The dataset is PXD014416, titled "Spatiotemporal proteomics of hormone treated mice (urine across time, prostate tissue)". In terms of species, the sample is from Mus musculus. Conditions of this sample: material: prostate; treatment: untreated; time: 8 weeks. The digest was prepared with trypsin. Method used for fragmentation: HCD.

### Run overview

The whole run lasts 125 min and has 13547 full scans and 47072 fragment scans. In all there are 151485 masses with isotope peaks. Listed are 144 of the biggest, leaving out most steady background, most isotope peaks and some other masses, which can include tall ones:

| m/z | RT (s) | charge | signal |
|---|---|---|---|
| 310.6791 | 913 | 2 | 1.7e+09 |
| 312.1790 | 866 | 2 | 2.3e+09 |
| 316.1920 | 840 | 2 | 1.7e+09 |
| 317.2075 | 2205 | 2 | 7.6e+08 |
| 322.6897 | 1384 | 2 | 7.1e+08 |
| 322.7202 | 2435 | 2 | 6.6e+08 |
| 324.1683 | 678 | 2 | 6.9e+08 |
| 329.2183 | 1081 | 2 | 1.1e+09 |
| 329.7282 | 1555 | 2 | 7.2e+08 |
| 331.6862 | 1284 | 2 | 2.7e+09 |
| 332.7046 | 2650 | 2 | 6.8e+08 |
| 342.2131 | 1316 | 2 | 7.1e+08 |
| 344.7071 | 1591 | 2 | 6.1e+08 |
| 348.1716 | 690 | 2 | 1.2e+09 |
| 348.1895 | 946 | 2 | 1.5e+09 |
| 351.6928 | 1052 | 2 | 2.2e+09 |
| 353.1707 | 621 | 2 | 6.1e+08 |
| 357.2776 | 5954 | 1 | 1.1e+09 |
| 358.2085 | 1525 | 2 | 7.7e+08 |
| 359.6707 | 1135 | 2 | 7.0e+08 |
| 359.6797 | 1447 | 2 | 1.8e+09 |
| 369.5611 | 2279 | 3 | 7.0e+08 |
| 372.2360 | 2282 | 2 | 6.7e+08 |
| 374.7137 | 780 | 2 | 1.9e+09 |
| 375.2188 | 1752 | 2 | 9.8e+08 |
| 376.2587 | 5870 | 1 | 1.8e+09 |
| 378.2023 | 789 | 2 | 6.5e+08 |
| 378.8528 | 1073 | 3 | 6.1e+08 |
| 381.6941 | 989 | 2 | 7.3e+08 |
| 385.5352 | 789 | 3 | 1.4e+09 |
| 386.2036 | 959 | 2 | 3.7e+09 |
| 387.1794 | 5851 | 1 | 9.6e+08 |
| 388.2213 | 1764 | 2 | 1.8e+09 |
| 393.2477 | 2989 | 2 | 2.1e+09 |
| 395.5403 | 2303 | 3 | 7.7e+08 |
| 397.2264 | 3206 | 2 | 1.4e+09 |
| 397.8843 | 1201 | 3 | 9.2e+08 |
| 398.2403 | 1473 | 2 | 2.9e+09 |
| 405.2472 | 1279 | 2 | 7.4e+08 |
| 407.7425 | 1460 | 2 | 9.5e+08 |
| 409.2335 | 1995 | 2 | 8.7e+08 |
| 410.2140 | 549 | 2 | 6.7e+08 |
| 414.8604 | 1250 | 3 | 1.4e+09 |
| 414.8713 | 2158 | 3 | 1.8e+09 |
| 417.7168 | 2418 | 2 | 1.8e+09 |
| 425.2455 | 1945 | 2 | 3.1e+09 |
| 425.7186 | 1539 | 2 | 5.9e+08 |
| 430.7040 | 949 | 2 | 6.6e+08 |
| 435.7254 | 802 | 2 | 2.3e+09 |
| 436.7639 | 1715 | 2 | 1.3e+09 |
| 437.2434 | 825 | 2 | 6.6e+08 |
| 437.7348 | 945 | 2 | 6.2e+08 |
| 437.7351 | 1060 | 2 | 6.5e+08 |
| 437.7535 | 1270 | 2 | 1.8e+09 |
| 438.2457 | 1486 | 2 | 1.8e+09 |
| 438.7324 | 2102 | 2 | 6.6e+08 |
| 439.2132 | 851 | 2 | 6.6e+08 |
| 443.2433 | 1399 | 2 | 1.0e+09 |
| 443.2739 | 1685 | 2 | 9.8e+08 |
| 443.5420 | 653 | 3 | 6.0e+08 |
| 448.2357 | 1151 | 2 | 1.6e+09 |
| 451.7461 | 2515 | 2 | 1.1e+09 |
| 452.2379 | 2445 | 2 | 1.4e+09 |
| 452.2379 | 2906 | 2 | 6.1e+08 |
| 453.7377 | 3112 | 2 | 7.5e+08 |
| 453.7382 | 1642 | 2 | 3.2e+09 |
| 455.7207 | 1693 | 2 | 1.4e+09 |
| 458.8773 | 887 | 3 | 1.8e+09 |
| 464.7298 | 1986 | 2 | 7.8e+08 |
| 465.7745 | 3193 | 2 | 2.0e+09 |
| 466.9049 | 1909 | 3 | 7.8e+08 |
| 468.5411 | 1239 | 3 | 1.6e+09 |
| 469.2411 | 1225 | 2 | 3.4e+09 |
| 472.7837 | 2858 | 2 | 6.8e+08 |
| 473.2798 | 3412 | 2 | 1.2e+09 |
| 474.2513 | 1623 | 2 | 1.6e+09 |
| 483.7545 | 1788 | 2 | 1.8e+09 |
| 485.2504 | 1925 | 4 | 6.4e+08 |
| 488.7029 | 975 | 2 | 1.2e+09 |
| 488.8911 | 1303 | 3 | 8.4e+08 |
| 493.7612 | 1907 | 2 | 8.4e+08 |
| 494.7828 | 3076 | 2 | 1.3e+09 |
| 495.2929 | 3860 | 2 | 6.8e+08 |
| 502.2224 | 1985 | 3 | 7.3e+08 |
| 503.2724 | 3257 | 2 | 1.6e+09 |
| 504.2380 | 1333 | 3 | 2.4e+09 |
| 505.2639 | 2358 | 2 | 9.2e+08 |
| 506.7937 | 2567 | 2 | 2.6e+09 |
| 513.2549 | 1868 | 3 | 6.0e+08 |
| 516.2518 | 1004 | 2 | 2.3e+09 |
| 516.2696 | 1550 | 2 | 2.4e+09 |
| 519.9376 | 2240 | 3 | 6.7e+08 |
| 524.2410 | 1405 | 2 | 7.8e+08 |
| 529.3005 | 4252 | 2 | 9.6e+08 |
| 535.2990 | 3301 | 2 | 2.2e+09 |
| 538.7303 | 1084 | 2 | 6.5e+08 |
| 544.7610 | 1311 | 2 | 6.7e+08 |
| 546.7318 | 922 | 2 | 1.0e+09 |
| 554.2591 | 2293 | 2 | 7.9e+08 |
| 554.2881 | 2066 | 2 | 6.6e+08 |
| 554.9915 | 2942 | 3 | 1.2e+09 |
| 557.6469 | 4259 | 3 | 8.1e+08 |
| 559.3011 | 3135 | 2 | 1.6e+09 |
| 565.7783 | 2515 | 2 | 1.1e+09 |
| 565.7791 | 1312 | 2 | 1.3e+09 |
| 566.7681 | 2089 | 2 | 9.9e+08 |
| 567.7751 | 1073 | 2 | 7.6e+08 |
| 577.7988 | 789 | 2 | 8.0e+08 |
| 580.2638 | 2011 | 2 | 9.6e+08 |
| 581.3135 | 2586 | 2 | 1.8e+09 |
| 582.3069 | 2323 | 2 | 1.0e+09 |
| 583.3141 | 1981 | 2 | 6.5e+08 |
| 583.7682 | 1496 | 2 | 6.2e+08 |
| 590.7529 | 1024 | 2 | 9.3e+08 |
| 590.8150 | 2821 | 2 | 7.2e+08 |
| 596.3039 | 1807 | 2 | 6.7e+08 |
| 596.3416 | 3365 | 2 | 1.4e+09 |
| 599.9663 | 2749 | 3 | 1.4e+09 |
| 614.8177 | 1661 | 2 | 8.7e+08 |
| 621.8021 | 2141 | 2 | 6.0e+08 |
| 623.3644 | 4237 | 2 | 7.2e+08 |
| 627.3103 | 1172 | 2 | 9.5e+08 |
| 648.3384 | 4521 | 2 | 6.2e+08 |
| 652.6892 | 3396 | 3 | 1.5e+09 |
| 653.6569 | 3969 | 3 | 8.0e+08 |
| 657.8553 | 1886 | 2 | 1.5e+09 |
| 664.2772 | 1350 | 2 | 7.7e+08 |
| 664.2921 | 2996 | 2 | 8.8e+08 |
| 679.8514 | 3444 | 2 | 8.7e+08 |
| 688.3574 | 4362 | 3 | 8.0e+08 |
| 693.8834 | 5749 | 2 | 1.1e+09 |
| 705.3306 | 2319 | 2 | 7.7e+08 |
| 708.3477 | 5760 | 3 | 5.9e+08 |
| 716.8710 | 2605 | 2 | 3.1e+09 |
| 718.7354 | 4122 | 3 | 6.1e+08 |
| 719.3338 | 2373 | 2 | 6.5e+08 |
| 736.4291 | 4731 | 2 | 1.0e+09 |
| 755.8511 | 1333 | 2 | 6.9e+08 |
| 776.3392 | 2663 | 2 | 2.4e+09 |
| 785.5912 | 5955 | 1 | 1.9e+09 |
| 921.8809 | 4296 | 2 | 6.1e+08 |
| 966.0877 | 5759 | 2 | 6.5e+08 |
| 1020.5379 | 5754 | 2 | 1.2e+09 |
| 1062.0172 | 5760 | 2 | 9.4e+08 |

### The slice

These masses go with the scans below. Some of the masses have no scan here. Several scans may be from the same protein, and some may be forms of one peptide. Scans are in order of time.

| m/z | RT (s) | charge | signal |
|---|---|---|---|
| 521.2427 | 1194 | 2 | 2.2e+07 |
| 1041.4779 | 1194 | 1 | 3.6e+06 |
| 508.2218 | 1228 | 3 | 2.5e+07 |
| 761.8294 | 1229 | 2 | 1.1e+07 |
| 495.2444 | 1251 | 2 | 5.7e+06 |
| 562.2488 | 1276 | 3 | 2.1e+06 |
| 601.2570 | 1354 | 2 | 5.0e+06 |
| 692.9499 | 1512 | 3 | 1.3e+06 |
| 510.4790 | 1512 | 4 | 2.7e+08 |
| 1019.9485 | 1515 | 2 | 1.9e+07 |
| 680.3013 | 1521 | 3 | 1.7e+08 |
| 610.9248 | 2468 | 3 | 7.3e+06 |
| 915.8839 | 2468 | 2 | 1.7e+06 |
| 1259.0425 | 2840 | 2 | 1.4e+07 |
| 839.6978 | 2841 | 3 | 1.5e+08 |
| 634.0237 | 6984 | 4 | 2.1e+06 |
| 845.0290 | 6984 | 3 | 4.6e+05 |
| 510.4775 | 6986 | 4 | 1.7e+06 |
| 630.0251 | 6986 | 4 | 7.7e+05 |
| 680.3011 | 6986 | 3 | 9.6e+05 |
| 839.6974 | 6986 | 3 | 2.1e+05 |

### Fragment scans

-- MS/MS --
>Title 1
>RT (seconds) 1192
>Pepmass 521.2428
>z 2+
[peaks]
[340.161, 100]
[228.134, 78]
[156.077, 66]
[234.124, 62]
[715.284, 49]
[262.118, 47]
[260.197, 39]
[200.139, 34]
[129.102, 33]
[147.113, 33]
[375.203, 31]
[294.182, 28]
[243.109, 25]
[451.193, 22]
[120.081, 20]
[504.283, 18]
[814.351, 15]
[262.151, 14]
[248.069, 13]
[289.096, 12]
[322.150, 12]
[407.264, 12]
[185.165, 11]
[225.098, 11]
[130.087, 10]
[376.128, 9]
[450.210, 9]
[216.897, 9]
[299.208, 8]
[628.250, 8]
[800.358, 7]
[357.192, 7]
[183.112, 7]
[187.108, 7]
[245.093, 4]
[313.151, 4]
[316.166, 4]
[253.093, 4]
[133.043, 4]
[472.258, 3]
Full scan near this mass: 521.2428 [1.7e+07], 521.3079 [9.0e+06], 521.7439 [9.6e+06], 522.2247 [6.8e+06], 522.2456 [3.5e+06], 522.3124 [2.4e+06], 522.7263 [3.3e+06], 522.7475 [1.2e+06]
Putative IDs:
1. GGLVSC[Carbamidomethyl]QPSH (prob. 99%)
Protein: Mucin-2 (Fcgbpl1, E9PVG8)
Peak identities: 156.077 -> y1+; 243.109 -> y2+; 340.161 -> y3+; 628.250 -> y5+; 715.284 -> y6+; 814.351 -> y7+; 228.134 -> b3+; 225.098 -> y2-H2O+; 322.150 -> y3-H2O+; 450.210 -> y4-H2O+; 451.193 -> y4-NH3+; 200.139 -> a3+; 187.108 -> VS internal; 248.069 -> SC[Carbamidomethyl] internal; 289.096 -> C[Carbamidomethyl]Q internal; 313.151 -> QPS internal; 376.128 -> SC[Carbamidomethyl]Q internal; 133.043 -> Imm-C(cam)

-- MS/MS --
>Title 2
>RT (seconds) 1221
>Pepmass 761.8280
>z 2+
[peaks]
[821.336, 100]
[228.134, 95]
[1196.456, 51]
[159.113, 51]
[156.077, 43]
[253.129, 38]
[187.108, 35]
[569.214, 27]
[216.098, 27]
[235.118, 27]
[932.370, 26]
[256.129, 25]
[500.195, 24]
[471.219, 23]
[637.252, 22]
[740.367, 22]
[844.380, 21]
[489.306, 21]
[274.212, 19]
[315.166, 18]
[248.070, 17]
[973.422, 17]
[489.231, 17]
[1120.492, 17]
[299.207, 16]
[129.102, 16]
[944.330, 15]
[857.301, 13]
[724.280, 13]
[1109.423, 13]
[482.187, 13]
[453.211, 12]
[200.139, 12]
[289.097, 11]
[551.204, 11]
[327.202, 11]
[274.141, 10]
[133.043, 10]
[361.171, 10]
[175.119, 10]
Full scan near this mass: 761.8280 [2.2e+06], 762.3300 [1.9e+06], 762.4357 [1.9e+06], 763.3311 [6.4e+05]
Compared with scan 1, this peptide measures about 481.17 Da heavier. Recurring here: scan 1's b3+ and y1+. Shifted by that mass: that scan's y2+ to 724.280 (y6+ here), y3+ to 821.336 (y7+ here), y5+ to 1109.423 (y9+ here), y6+ to 1196.456 (y10+ here).
Putative IDs:
1. GGLVSC[Carbamidomethyl]QPSHC[Carbamidomethyl]SPH (prob. 99%)
Protein: Mucin-2 (Fcgbpl1, E9PVG8)
Peak identities: 156.077 -> y1+; 253.129 -> y2+; 500.195 -> y4+; 637.252 -> y5+; 724.280 -> y6+; 821.336 -> y7+; 1109.423 -> y9+; 1196.456 -> y10+; 228.134 -> b3+; 327.202 -> b4+; 235.118 -> y2-H2O+; 932.370 -> y8-NH3+; 200.139 -> a3+; 299.207 -> a4+; 159.113 -> VS-CO internal; 187.108 -> VS internal; 248.070 -> SC[Carbamidomethyl] internal; 289.097 -> C[Carbamidomethyl]Q internal; 569.214 -> PSHC[Carbamidomethyl]S internal; 133.043 -> Imm-C(cam)

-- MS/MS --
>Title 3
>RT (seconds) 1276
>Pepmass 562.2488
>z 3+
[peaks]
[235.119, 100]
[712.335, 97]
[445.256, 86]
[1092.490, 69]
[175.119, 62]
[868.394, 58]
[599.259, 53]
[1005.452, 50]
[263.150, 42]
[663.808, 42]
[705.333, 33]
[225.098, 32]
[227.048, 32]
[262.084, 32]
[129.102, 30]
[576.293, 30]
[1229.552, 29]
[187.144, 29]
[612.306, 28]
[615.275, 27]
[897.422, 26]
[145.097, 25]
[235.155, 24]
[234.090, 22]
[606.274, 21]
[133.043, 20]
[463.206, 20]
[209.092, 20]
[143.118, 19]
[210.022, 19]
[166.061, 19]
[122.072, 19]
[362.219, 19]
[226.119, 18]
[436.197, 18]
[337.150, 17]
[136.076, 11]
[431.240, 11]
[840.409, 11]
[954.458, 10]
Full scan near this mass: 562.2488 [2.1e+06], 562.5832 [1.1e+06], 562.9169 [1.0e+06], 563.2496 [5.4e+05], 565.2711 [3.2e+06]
Putative IDs:
1. TC[Carbamidomethyl]PPHSHYELC[Carbamidomethyl]QR (prob. 99%)
Protein: Mucin-2 (Fcgbpl1, E9PVG8)
Peak identities: 175.119 -> y1+; 463.206 -> y3+; 576.293 -> y4+; 705.333 -> y5+; 868.394 -> y6+; 1005.452 -> y7+; 1092.490 -> y8+; 1229.552 -> y9+; 615.275 -> y9++; 663.808 -> y10++; 712.335 -> y11++; 262.084 -> b2+; 606.274 -> y9-H2O++; 234.090 -> a2+; 225.098 -> HS internal; 235.119 -> PH internal; 133.043 -> Imm-C(cam); 136.076 -> Imm-Y

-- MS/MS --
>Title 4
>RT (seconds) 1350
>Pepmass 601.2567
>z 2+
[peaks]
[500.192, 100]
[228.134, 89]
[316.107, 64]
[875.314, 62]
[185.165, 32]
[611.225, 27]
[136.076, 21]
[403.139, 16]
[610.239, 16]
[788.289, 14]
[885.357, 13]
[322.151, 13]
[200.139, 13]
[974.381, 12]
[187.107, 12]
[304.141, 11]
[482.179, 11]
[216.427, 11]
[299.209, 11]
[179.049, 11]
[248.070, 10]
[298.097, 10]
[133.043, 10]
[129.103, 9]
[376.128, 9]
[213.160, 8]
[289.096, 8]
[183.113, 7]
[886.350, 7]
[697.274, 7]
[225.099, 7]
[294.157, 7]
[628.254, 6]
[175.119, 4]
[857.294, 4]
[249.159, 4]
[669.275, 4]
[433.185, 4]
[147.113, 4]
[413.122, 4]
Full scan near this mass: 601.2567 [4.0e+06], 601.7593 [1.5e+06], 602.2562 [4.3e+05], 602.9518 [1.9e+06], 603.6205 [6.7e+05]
Relative to scan 1, this peptide measures about 160.03 Da heavier. Shared peaks include that scan's b3+. Shifted by that mass: scan 1's y1+ to 316.107 (y2+ here), y2+ to 403.139 (y3+ here), y3+ to 500.192 (y4+ here), y5+ to 788.289 (y6+ here), y6+ to 875.314 (y7+ here).
Putative IDs:
1. GGLVSC[Carbamidomethyl]QPSHC[Carbamidomethyl] (prob. 99%)
Protein: Mucin-2 (Fcgbpl1, E9PVG8)
Peak identities: 179.049 -> y1+; 316.107 -> y2+; 403.139 -> y3+; 500.192 -> y4+; 628.254 -> y5+; 788.289 -> y6+; 875.314 -> y7+; 974.381 -> y8+; 228.134 -> b3+; 298.097 -> y2-H2O+; 482.179 -> y4-H2O+; 610.239 -> y5-H2O+; 611.225 -> y5-NH3+; 857.294 -> y7-H2O+; 200.139 -> a3+; 185.165 -> LV-CO internal; 187.107 -> VS internal; 213.160 -> LV internal; 225.099 -> SH internal; 248.070 -> SC[Carbamidomethyl] internal; 289.096 -> C[Carbamidomethyl]Q internal; 304.141 -> PSH-H2O internal; 322.151 -> PSH internal; 376.128 -> SC[Carbamidomethyl]Q internal; 133.043 -> Imm-C(cam)

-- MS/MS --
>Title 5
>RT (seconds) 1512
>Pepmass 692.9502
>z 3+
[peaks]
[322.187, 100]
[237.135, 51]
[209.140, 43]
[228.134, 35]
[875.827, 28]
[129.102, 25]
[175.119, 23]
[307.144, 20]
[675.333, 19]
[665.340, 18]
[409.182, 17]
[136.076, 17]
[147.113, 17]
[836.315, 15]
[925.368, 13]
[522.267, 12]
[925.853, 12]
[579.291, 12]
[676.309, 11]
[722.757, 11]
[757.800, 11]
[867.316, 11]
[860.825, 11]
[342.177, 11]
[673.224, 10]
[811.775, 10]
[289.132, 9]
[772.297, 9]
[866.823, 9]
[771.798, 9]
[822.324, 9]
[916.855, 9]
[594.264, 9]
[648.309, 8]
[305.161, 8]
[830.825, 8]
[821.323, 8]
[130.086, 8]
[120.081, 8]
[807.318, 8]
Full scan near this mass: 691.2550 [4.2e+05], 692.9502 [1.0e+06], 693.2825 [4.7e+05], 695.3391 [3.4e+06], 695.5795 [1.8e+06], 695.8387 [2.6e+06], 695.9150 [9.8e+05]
Putative IDs:
1. GGLVSC[Carbamidomethyl]QPSHC[Carbamidomethyl]SPHEVC[Carbamidomethyl]K with a calcium ion in place of two protons (+37.947 Da); the site is not settled (prob. 40%)
Protein: Mucin-2 (Fcgbpl1, E9PVG8), if the peptide is right
Peak identities: 147.113 -> y1+; 307.144 -> y2+; 807.318 -> y6+; 875.827 -> y14++; 925.368 -> y15++; 228.134 -> b3+; 836.315 -> b15++; 129.102 -> y1-H2O+; 130.086 -> y1-NH3+; 289.132 -> y2-H2O+; 866.823 -> y14-H2O++; 867.316 -> y14-NH3++; 916.855 -> y15-NH3++

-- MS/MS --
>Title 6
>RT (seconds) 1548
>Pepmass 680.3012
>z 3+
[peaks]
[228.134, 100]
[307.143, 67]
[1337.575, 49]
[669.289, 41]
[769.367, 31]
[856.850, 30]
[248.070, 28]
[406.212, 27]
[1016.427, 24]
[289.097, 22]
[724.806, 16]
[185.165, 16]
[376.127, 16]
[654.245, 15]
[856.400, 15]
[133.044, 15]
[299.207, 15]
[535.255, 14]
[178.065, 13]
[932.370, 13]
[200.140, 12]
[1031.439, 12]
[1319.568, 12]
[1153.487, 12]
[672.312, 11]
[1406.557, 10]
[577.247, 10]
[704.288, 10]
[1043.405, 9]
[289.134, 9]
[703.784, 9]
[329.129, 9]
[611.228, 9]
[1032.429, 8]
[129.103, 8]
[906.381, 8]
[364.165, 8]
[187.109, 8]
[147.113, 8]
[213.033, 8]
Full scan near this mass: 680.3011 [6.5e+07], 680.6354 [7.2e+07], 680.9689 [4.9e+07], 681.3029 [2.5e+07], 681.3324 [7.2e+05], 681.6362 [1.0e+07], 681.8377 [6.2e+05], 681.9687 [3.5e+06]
Compared with scan 2, this peptide measures about 516.24 Da heavier. Recurring here: scan 2's b3+. Shifted by that mass: scan 2's y1+ to 672.312 (y5+ here), y2+ to 769.367 (y6+ here), y4+ to 1016.427 (y8+ here), y5+ to 1153.487 (y9+ here), y7+ to 1337.575 (y11+ here).
Putative IDs:
1. GGLVSC[Carbamidomethyl]QPSHC[Carbamidomethyl]SPHEVC[Carbamidomethyl]K (prob. 99%)
Protein: Mucin-2 (Fcgbpl1, E9PVG8)
Peak identities: 147.113 -> y1+; 307.143 -> y2+; 406.212 -> y3+; 535.255 -> y4+; 672.312 -> y5+; 769.367 -> y6+; 856.400 -> y7+; 1016.427 -> y8+; 1153.487 -> y9+; 577.247 -> y9++; 1337.575 -> y11+; 669.289 -> y11++; 856.850 -> y14++; 906.381 -> y15++; 228.134 -> b3+; 129.103 -> y1-H2O+; 289.134 -> y2-H2O+; 1319.568 -> y11-H2O+; 724.806 -> y12-NH3++; 200.140 -> a3+; 187.109 -> VS internal; 248.070 -> SC[Carbamidomethyl] internal; 289.097 -> C[Carbamidomethyl]Q internal; 376.127 -> SC[Carbamidomethyl]Q internal; 133.044 -> Imm-C(cam)

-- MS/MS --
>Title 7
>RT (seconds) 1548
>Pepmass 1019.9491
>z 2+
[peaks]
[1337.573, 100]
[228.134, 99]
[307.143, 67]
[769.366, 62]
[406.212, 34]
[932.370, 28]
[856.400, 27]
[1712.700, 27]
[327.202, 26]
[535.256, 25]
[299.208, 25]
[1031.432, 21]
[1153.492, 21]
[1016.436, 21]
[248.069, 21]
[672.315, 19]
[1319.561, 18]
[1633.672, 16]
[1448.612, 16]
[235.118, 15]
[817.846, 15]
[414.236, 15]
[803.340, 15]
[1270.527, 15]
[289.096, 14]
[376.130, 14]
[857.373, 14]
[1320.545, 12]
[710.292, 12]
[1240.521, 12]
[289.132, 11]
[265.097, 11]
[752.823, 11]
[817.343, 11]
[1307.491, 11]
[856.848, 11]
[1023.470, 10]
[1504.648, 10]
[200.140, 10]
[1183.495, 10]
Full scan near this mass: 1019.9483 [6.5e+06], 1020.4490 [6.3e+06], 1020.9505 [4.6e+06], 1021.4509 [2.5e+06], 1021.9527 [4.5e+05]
Same neutral mass as scan 6, in a different charge state and at about the same time. The peaks in common include that scan's y4+, y5+, y6+, y7+, y8+, y9+, y11+ and y14++.
Putative IDs:
1. GGLVSC[Carbamidomethyl]QPSHC[Carbamidomethyl]SPHEVC[Carbamidomethyl]K (prob. 99%)
Protein: Mucin-2 (Fcgbpl1, E9PVG8)
Peak identities: 307.143 -> y2+; 406.212 -> y3+; 535.256 -> y4+; 672.315 -> y5+; 769.366 -> y6+; 856.400 -> y7+; 1016.436 -> y8+; 1153.492 -> y9+; 1240.521 -> y10+; 1337.573 -> y11+; 1712.700 -> y14+; 856.848 -> y14++; 228.134 -> b3+; 327.202 -> b4+; 414.236 -> b5+; 1023.470 -> b10+; 1183.495 -> b11+; 1270.527 -> b12+; 1504.648 -> b14+; 752.823 -> b14++; 1633.672 -> b15+; 817.343 -> b15++; 289.132 -> y2-H2O+; 1319.561 -> y11-H2O+; 1320.545 -> y11-NH3+; 1448.612 -> y12-NH3+; 200.140 -> a3+; 299.208 -> a4+; 235.118 -> PH internal; 248.069 -> SC[Carbamidomethyl] internal; 289.096 -> C[Carbamidomethyl]Q internal; 376.130 -> SC[Carbamidomethyl]Q internal; 817.846 -> b15++ 13C

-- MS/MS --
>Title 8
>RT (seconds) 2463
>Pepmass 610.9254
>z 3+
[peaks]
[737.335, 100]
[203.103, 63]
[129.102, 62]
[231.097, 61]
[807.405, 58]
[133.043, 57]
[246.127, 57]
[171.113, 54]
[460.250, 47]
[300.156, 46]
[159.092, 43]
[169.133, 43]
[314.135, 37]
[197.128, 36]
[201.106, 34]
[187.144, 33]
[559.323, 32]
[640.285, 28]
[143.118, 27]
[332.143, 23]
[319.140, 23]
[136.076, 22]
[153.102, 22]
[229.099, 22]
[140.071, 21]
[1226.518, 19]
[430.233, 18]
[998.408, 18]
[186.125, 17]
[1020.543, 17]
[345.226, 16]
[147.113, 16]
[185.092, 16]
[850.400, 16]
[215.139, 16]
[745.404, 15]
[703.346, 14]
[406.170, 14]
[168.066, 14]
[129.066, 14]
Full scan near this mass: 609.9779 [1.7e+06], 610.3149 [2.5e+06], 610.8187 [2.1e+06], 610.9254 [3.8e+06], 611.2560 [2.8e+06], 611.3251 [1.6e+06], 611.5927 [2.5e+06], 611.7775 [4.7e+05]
Putative IDs:
1. TETLC[Carbamidomethyl]PMTC[Carbamidomethyl]PPHSHY (prob. 99%)
Protein: Mucin-2 (Fcgbpl1, E9PVG8)
Peak identities: 319.140 -> y2+; 406.170 -> y3+; 640.285 -> y5+; 737.335 -> y6+; 998.408 -> y8+; 1226.518 -> y10+; 231.097 -> b2+; 332.143 -> b3+; 314.135 -> b3-H2O+; 203.103 -> a2+; 133.043 -> Imm-C(cam); 136.076 -> Imm-Y

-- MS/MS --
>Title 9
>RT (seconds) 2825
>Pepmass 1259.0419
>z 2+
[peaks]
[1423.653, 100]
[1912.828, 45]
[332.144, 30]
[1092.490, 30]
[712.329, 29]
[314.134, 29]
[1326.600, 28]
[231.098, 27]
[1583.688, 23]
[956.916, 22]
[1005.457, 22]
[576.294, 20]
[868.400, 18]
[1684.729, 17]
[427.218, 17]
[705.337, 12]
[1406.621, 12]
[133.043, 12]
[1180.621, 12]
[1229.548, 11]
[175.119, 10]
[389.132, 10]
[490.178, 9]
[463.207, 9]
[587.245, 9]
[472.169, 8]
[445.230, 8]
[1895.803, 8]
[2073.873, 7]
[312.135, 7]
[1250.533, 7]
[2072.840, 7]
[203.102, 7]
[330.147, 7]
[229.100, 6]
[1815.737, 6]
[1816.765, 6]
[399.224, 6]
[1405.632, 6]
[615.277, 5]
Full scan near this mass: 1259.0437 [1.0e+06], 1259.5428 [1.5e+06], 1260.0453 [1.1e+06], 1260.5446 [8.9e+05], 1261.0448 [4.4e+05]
Against scan 8, this peptide measures about 686.31 Da heavier. The peaks in common include that scan's b2+ and b3+. Shifted by that mass: scan 8's y2+ to 1005.457 (y7+ here), y3+ to 1092.490 (y8+ here), y5+ to 1326.600 (y10+ here), y6+ to 1423.653 (y11+ here), y8+ to 1684.729 (y13+ here).
Putative IDs:
1. TETLC[Carbamidomethyl]PMTC[Carbamidomethyl]PPHSHYELC[Carbamidomethyl]QR (prob. 99%)
Protein: Mucin-2 (Fcgbpl1, E9PVG8)
Peak identities: 175.119 -> y1+; 463.207 -> y3+; 576.294 -> y4+; 705.337 -> y5+; 868.400 -> y6+; 1005.457 -> y7+; 1092.490 -> y8+; 1229.548 -> y9+; 1326.600 -> y10+; 1423.653 -> y11+; 712.329 -> y11++; 1583.688 -> y12+; 1684.729 -> y13+; 1912.828 -> y15+; 956.916 -> y15++; 2072.840 -> y16+; 231.098 -> b2+; 332.144 -> b3+; 445.230 -> b4+; 1405.632 -> y11-H2O+; 1406.621 -> y11-NH3+; 1895.803 -> y15-NH3+; 314.134 -> b3-H2O+; 427.218 -> b4-H2O+; 587.245 -> b5-H2O+; 203.102 -> a2+; 1250.533 -> precursor-NH3++; 229.100 -> PM internal; 312.135 -> PMT-H2O internal; 330.147 -> PMT internal; 389.132 -> C[Carbamidomethyl]PM internal; 490.178 -> C[Carbamidomethyl]PMT internal; 133.043 -> Imm-C(cam)

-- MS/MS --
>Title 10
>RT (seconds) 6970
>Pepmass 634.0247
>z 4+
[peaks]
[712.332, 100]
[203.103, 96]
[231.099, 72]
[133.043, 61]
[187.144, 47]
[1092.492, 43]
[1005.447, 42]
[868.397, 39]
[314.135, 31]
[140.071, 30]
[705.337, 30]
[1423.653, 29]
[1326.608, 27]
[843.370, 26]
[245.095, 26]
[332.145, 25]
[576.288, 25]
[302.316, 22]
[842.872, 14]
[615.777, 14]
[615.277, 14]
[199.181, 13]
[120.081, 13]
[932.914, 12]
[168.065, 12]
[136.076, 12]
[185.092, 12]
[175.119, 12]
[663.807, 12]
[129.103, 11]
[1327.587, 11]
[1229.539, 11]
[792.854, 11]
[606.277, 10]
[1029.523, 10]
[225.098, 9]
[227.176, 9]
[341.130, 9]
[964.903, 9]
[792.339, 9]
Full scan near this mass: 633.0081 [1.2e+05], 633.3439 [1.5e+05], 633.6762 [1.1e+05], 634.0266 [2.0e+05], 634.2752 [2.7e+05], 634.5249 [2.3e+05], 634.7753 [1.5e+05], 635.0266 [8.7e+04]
Relative to scan 9, the neutral mass is about 16.00 Da heavier. Shared peaks include that scan's y5+, y6+, y7+, y8+, y9+, y10+, y11+ and y11++. Shifted by that mass, divided by the ion's charge: that scan's y15++ to 964.903.
Putative IDs:
1. TETLC[Carbamidomethyl]PM[Oxidation]TC[Carbamidomethyl]PPHSHYELC[Carbamidomethyl]QR (prob. 99%)
Protein: Mucin-2 (Fcgbpl1, E9PVG8)
Peak identities: 175.119 -> y1+; 576.288 -> y4+; 705.337 -> y5+; 868.397 -> y6+; 1005.447 -> y7+; 1092.492 -> y8+; 1229.539 -> y9+; 615.277 -> y9++; 1326.608 -> y10+; 663.807 -> y10++; 1423.653 -> y11+; 712.332 -> y11++; 792.339 -> y12++; 842.872 -> y13++; 964.903 -> y15++; 231.099 -> b2+; 332.145 -> b3+; 606.277 -> y9-H2O++; 932.914 -> y15-CH4SO++; 314.135 -> b3-H2O+; 203.103 -> a2+; 225.098 -> HS internal; 245.095 -> PM[Oxidation] internal; 133.043 -> Imm-C(cam); 136.076 -> Imm-Y; 615.777 -> y9++ 13C; 843.370 -> y13++ 13C

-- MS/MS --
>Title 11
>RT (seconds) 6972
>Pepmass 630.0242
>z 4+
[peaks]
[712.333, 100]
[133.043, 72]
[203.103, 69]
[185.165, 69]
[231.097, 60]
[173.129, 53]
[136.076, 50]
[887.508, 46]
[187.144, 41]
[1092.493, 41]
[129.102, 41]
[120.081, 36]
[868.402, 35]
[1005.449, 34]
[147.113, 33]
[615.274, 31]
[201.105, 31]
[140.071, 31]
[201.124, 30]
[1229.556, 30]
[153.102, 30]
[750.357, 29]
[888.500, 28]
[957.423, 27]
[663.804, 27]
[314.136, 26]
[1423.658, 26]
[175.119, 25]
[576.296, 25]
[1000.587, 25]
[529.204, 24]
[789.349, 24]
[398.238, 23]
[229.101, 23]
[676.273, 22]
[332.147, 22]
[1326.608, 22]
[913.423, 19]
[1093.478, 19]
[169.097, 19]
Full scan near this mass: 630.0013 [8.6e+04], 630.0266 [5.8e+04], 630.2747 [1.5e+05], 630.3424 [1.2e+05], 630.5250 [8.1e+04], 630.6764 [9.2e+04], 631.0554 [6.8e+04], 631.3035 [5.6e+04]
The same neutral mass as scan 9, in a different charge state, but 69 min later. Recurring here: scan 9's y4+, y6+, y7+, y8+, y9+, y10+, y11+ and y11++.
Putative IDs:
1. TETLC[Carbamidomethyl]PMTC[Carbamidomethyl]PPHSHYELC[Carbamidomethyl]QR (prob. 99%)
Protein: Mucin-2 (Fcgbpl1, E9PVG8)
Peak identities: 175.119 -> y1+; 576.296 -> y4+; 868.402 -> y6+; 1005.449 -> y7+; 1092.493 -> y8+; 1229.556 -> y9+; 615.274 -> y9++; 1326.608 -> y10+; 663.804 -> y10++; 1423.658 -> y11+; 712.333 -> y11++; 1093.478 -> y17++; 231.097 -> b2+; 332.147 -> b3+; 314.136 -> b3-H2O+; 203.103 -> a2+; 201.105 -> PM-CO internal; 229.101 -> PM internal; 133.043 -> Imm-C(cam); 136.076 -> Imm-Y

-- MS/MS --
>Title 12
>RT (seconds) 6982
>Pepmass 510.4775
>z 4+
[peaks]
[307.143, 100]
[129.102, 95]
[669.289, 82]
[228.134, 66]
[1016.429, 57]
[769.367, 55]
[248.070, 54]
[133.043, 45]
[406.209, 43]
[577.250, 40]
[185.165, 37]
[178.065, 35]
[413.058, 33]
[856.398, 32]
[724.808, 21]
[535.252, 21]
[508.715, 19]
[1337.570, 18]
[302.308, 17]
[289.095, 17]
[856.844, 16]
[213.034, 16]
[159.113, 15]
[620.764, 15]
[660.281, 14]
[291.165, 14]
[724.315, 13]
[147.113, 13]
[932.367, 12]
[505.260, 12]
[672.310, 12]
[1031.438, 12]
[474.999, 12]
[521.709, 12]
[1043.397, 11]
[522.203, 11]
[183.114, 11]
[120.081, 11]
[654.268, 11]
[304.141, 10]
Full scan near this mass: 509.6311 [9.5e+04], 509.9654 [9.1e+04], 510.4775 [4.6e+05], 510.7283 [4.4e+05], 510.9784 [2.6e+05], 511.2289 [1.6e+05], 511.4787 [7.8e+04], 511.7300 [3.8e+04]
Same neutral mass as scan 6, in a different charge state, but 91 min later. The peaks in common include that scan's y5+, y6+, y7+, y8+, y9++, y11+, y11++ and y14++.
Putative IDs:
1. GGLVSC[Carbamidomethyl]QPSHC[Carbamidomethyl]SPHEVC[Carbamidomethyl]K (prob. 99%)
Protein: Mucin-2 (Fcgbpl1, E9PVG8)
Peak identities: 147.113 -> y1+; 307.143 -> y2+; 406.209 -> y3+; 535.252 -> y4+; 672.310 -> y5+; 769.367 -> y6+; 856.398 -> y7+; 1016.429 -> y8+; 508.715 -> y8++; 577.250 -> y9++; 620.764 -> y10++; 1337.570 -> y11+; 669.289 -> y11++; 856.844 -> y14++; 228.134 -> b3+; 129.102 -> y1-H2O+; 660.281 -> y11-H2O++; 724.315 -> y12-H2O++; 724.808 -> y12-NH3++; 248.070 -> SC[Carbamidomethyl] internal; 289.095 -> C[Carbamidomethyl]Q internal; 133.043 -> Imm-C(cam)

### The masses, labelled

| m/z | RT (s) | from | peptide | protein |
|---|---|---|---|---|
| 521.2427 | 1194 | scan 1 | GGLVSC[Carbamidomethyl]QPSH | Fcgbpl1 |
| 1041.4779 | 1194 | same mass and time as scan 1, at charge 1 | GGLVSC[Carbamidomethyl]QPSH | Fcgbpl1 |
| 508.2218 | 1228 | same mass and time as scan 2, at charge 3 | GGLVSC[Carbamidomethyl]QPSHC[Carbamidomethyl]SPH | Fcgbpl1 |
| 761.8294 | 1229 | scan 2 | GGLVSC[Carbamidomethyl]QPSHC[Carbamidomethyl]SPH | Fcgbpl1 |
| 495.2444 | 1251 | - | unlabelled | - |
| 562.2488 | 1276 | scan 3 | TC[Carbamidomethyl]PPHSHYELC[Carbamidomethyl]QR | Fcgbpl1 |
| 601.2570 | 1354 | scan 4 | GGLVSC[Carbamidomethyl]QPSHC[Carbamidomethyl] | Fcgbpl1 |
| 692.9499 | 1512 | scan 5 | GGLVSC[Carbamidomethyl]QPSHC[Carbamidomethyl]SPHEVC[Carbamidomethyl]K + a calcium ion in place of two protons (+37.947 Da) (site open) (only a guess) | Fcgbpl1, if the peptide is right |
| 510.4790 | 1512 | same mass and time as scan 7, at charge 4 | GGLVSC[Carbamidomethyl]QPSHC[Carbamidomethyl]SPHEVC[Carbamidomethyl]K | Fcgbpl1 |
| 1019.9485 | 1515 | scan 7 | GGLVSC[Carbamidomethyl]QPSHC[Carbamidomethyl]SPHEVC[Carbamidomethyl]K | Fcgbpl1 |
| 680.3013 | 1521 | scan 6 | GGLVSC[Carbamidomethyl]QPSHC[Carbamidomethyl]SPHEVC[Carbamidomethyl]K | Fcgbpl1 |
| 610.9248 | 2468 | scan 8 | TETLC[Carbamidomethyl]PMTC[Carbamidomethyl]PPHSHY | Fcgbpl1 |
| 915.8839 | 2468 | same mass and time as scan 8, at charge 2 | TETLC[Carbamidomethyl]PMTC[Carbamidomethyl]PPHSHY | Fcgbpl1 |
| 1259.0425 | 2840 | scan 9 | TETLC[Carbamidomethyl]PMTC[Carbamidomethyl]PPHSHYELC[Carbamidomethyl]QR | Fcgbpl1 |
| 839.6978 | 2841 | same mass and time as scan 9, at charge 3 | TETLC[Carbamidomethyl]PMTC[Carbamidomethyl]PPHSHYELC[Carbamidomethyl]QR | Fcgbpl1 |
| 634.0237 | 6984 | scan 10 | TETLC[Carbamidomethyl]PM[Oxidation]TC[Carbamidomethyl]PPHSHYELC[Carbamidomethyl]QR | Fcgbpl1 |
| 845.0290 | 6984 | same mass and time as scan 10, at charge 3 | TETLC[Carbamidomethyl]PM[Oxidation]TC[Carbamidomethyl]PPHSHYELC[Carbamidomethyl]QR | Fcgbpl1 |
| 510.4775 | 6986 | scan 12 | GGLVSC[Carbamidomethyl]QPSHC[Carbamidomethyl]SPHEVC[Carbamidomethyl]K | Fcgbpl1 |
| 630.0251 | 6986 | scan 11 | TETLC[Carbamidomethyl]PMTC[Carbamidomethyl]PPHSHYELC[Carbamidomethyl]QR | Fcgbpl1 |
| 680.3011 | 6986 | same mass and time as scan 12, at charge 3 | GGLVSC[Carbamidomethyl]QPSHC[Carbamidomethyl]SPHEVC[Carbamidomethyl]K | Fcgbpl1 |
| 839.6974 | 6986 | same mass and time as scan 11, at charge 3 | TETLC[Carbamidomethyl]PMTC[Carbamidomethyl]PPHSHYELC[Carbamidomethyl]QR | Fcgbpl1 |

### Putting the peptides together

- Scans 1, 2, 3, 4, 6, 7, 8, 9, 10, 11 and 12: 7 peptides of Mucin-2 (Fcgbpl1, E9PVG8). These scans cover residues 710-729 and 801-818 of its 2581 residues. Scan 5 may belong here too.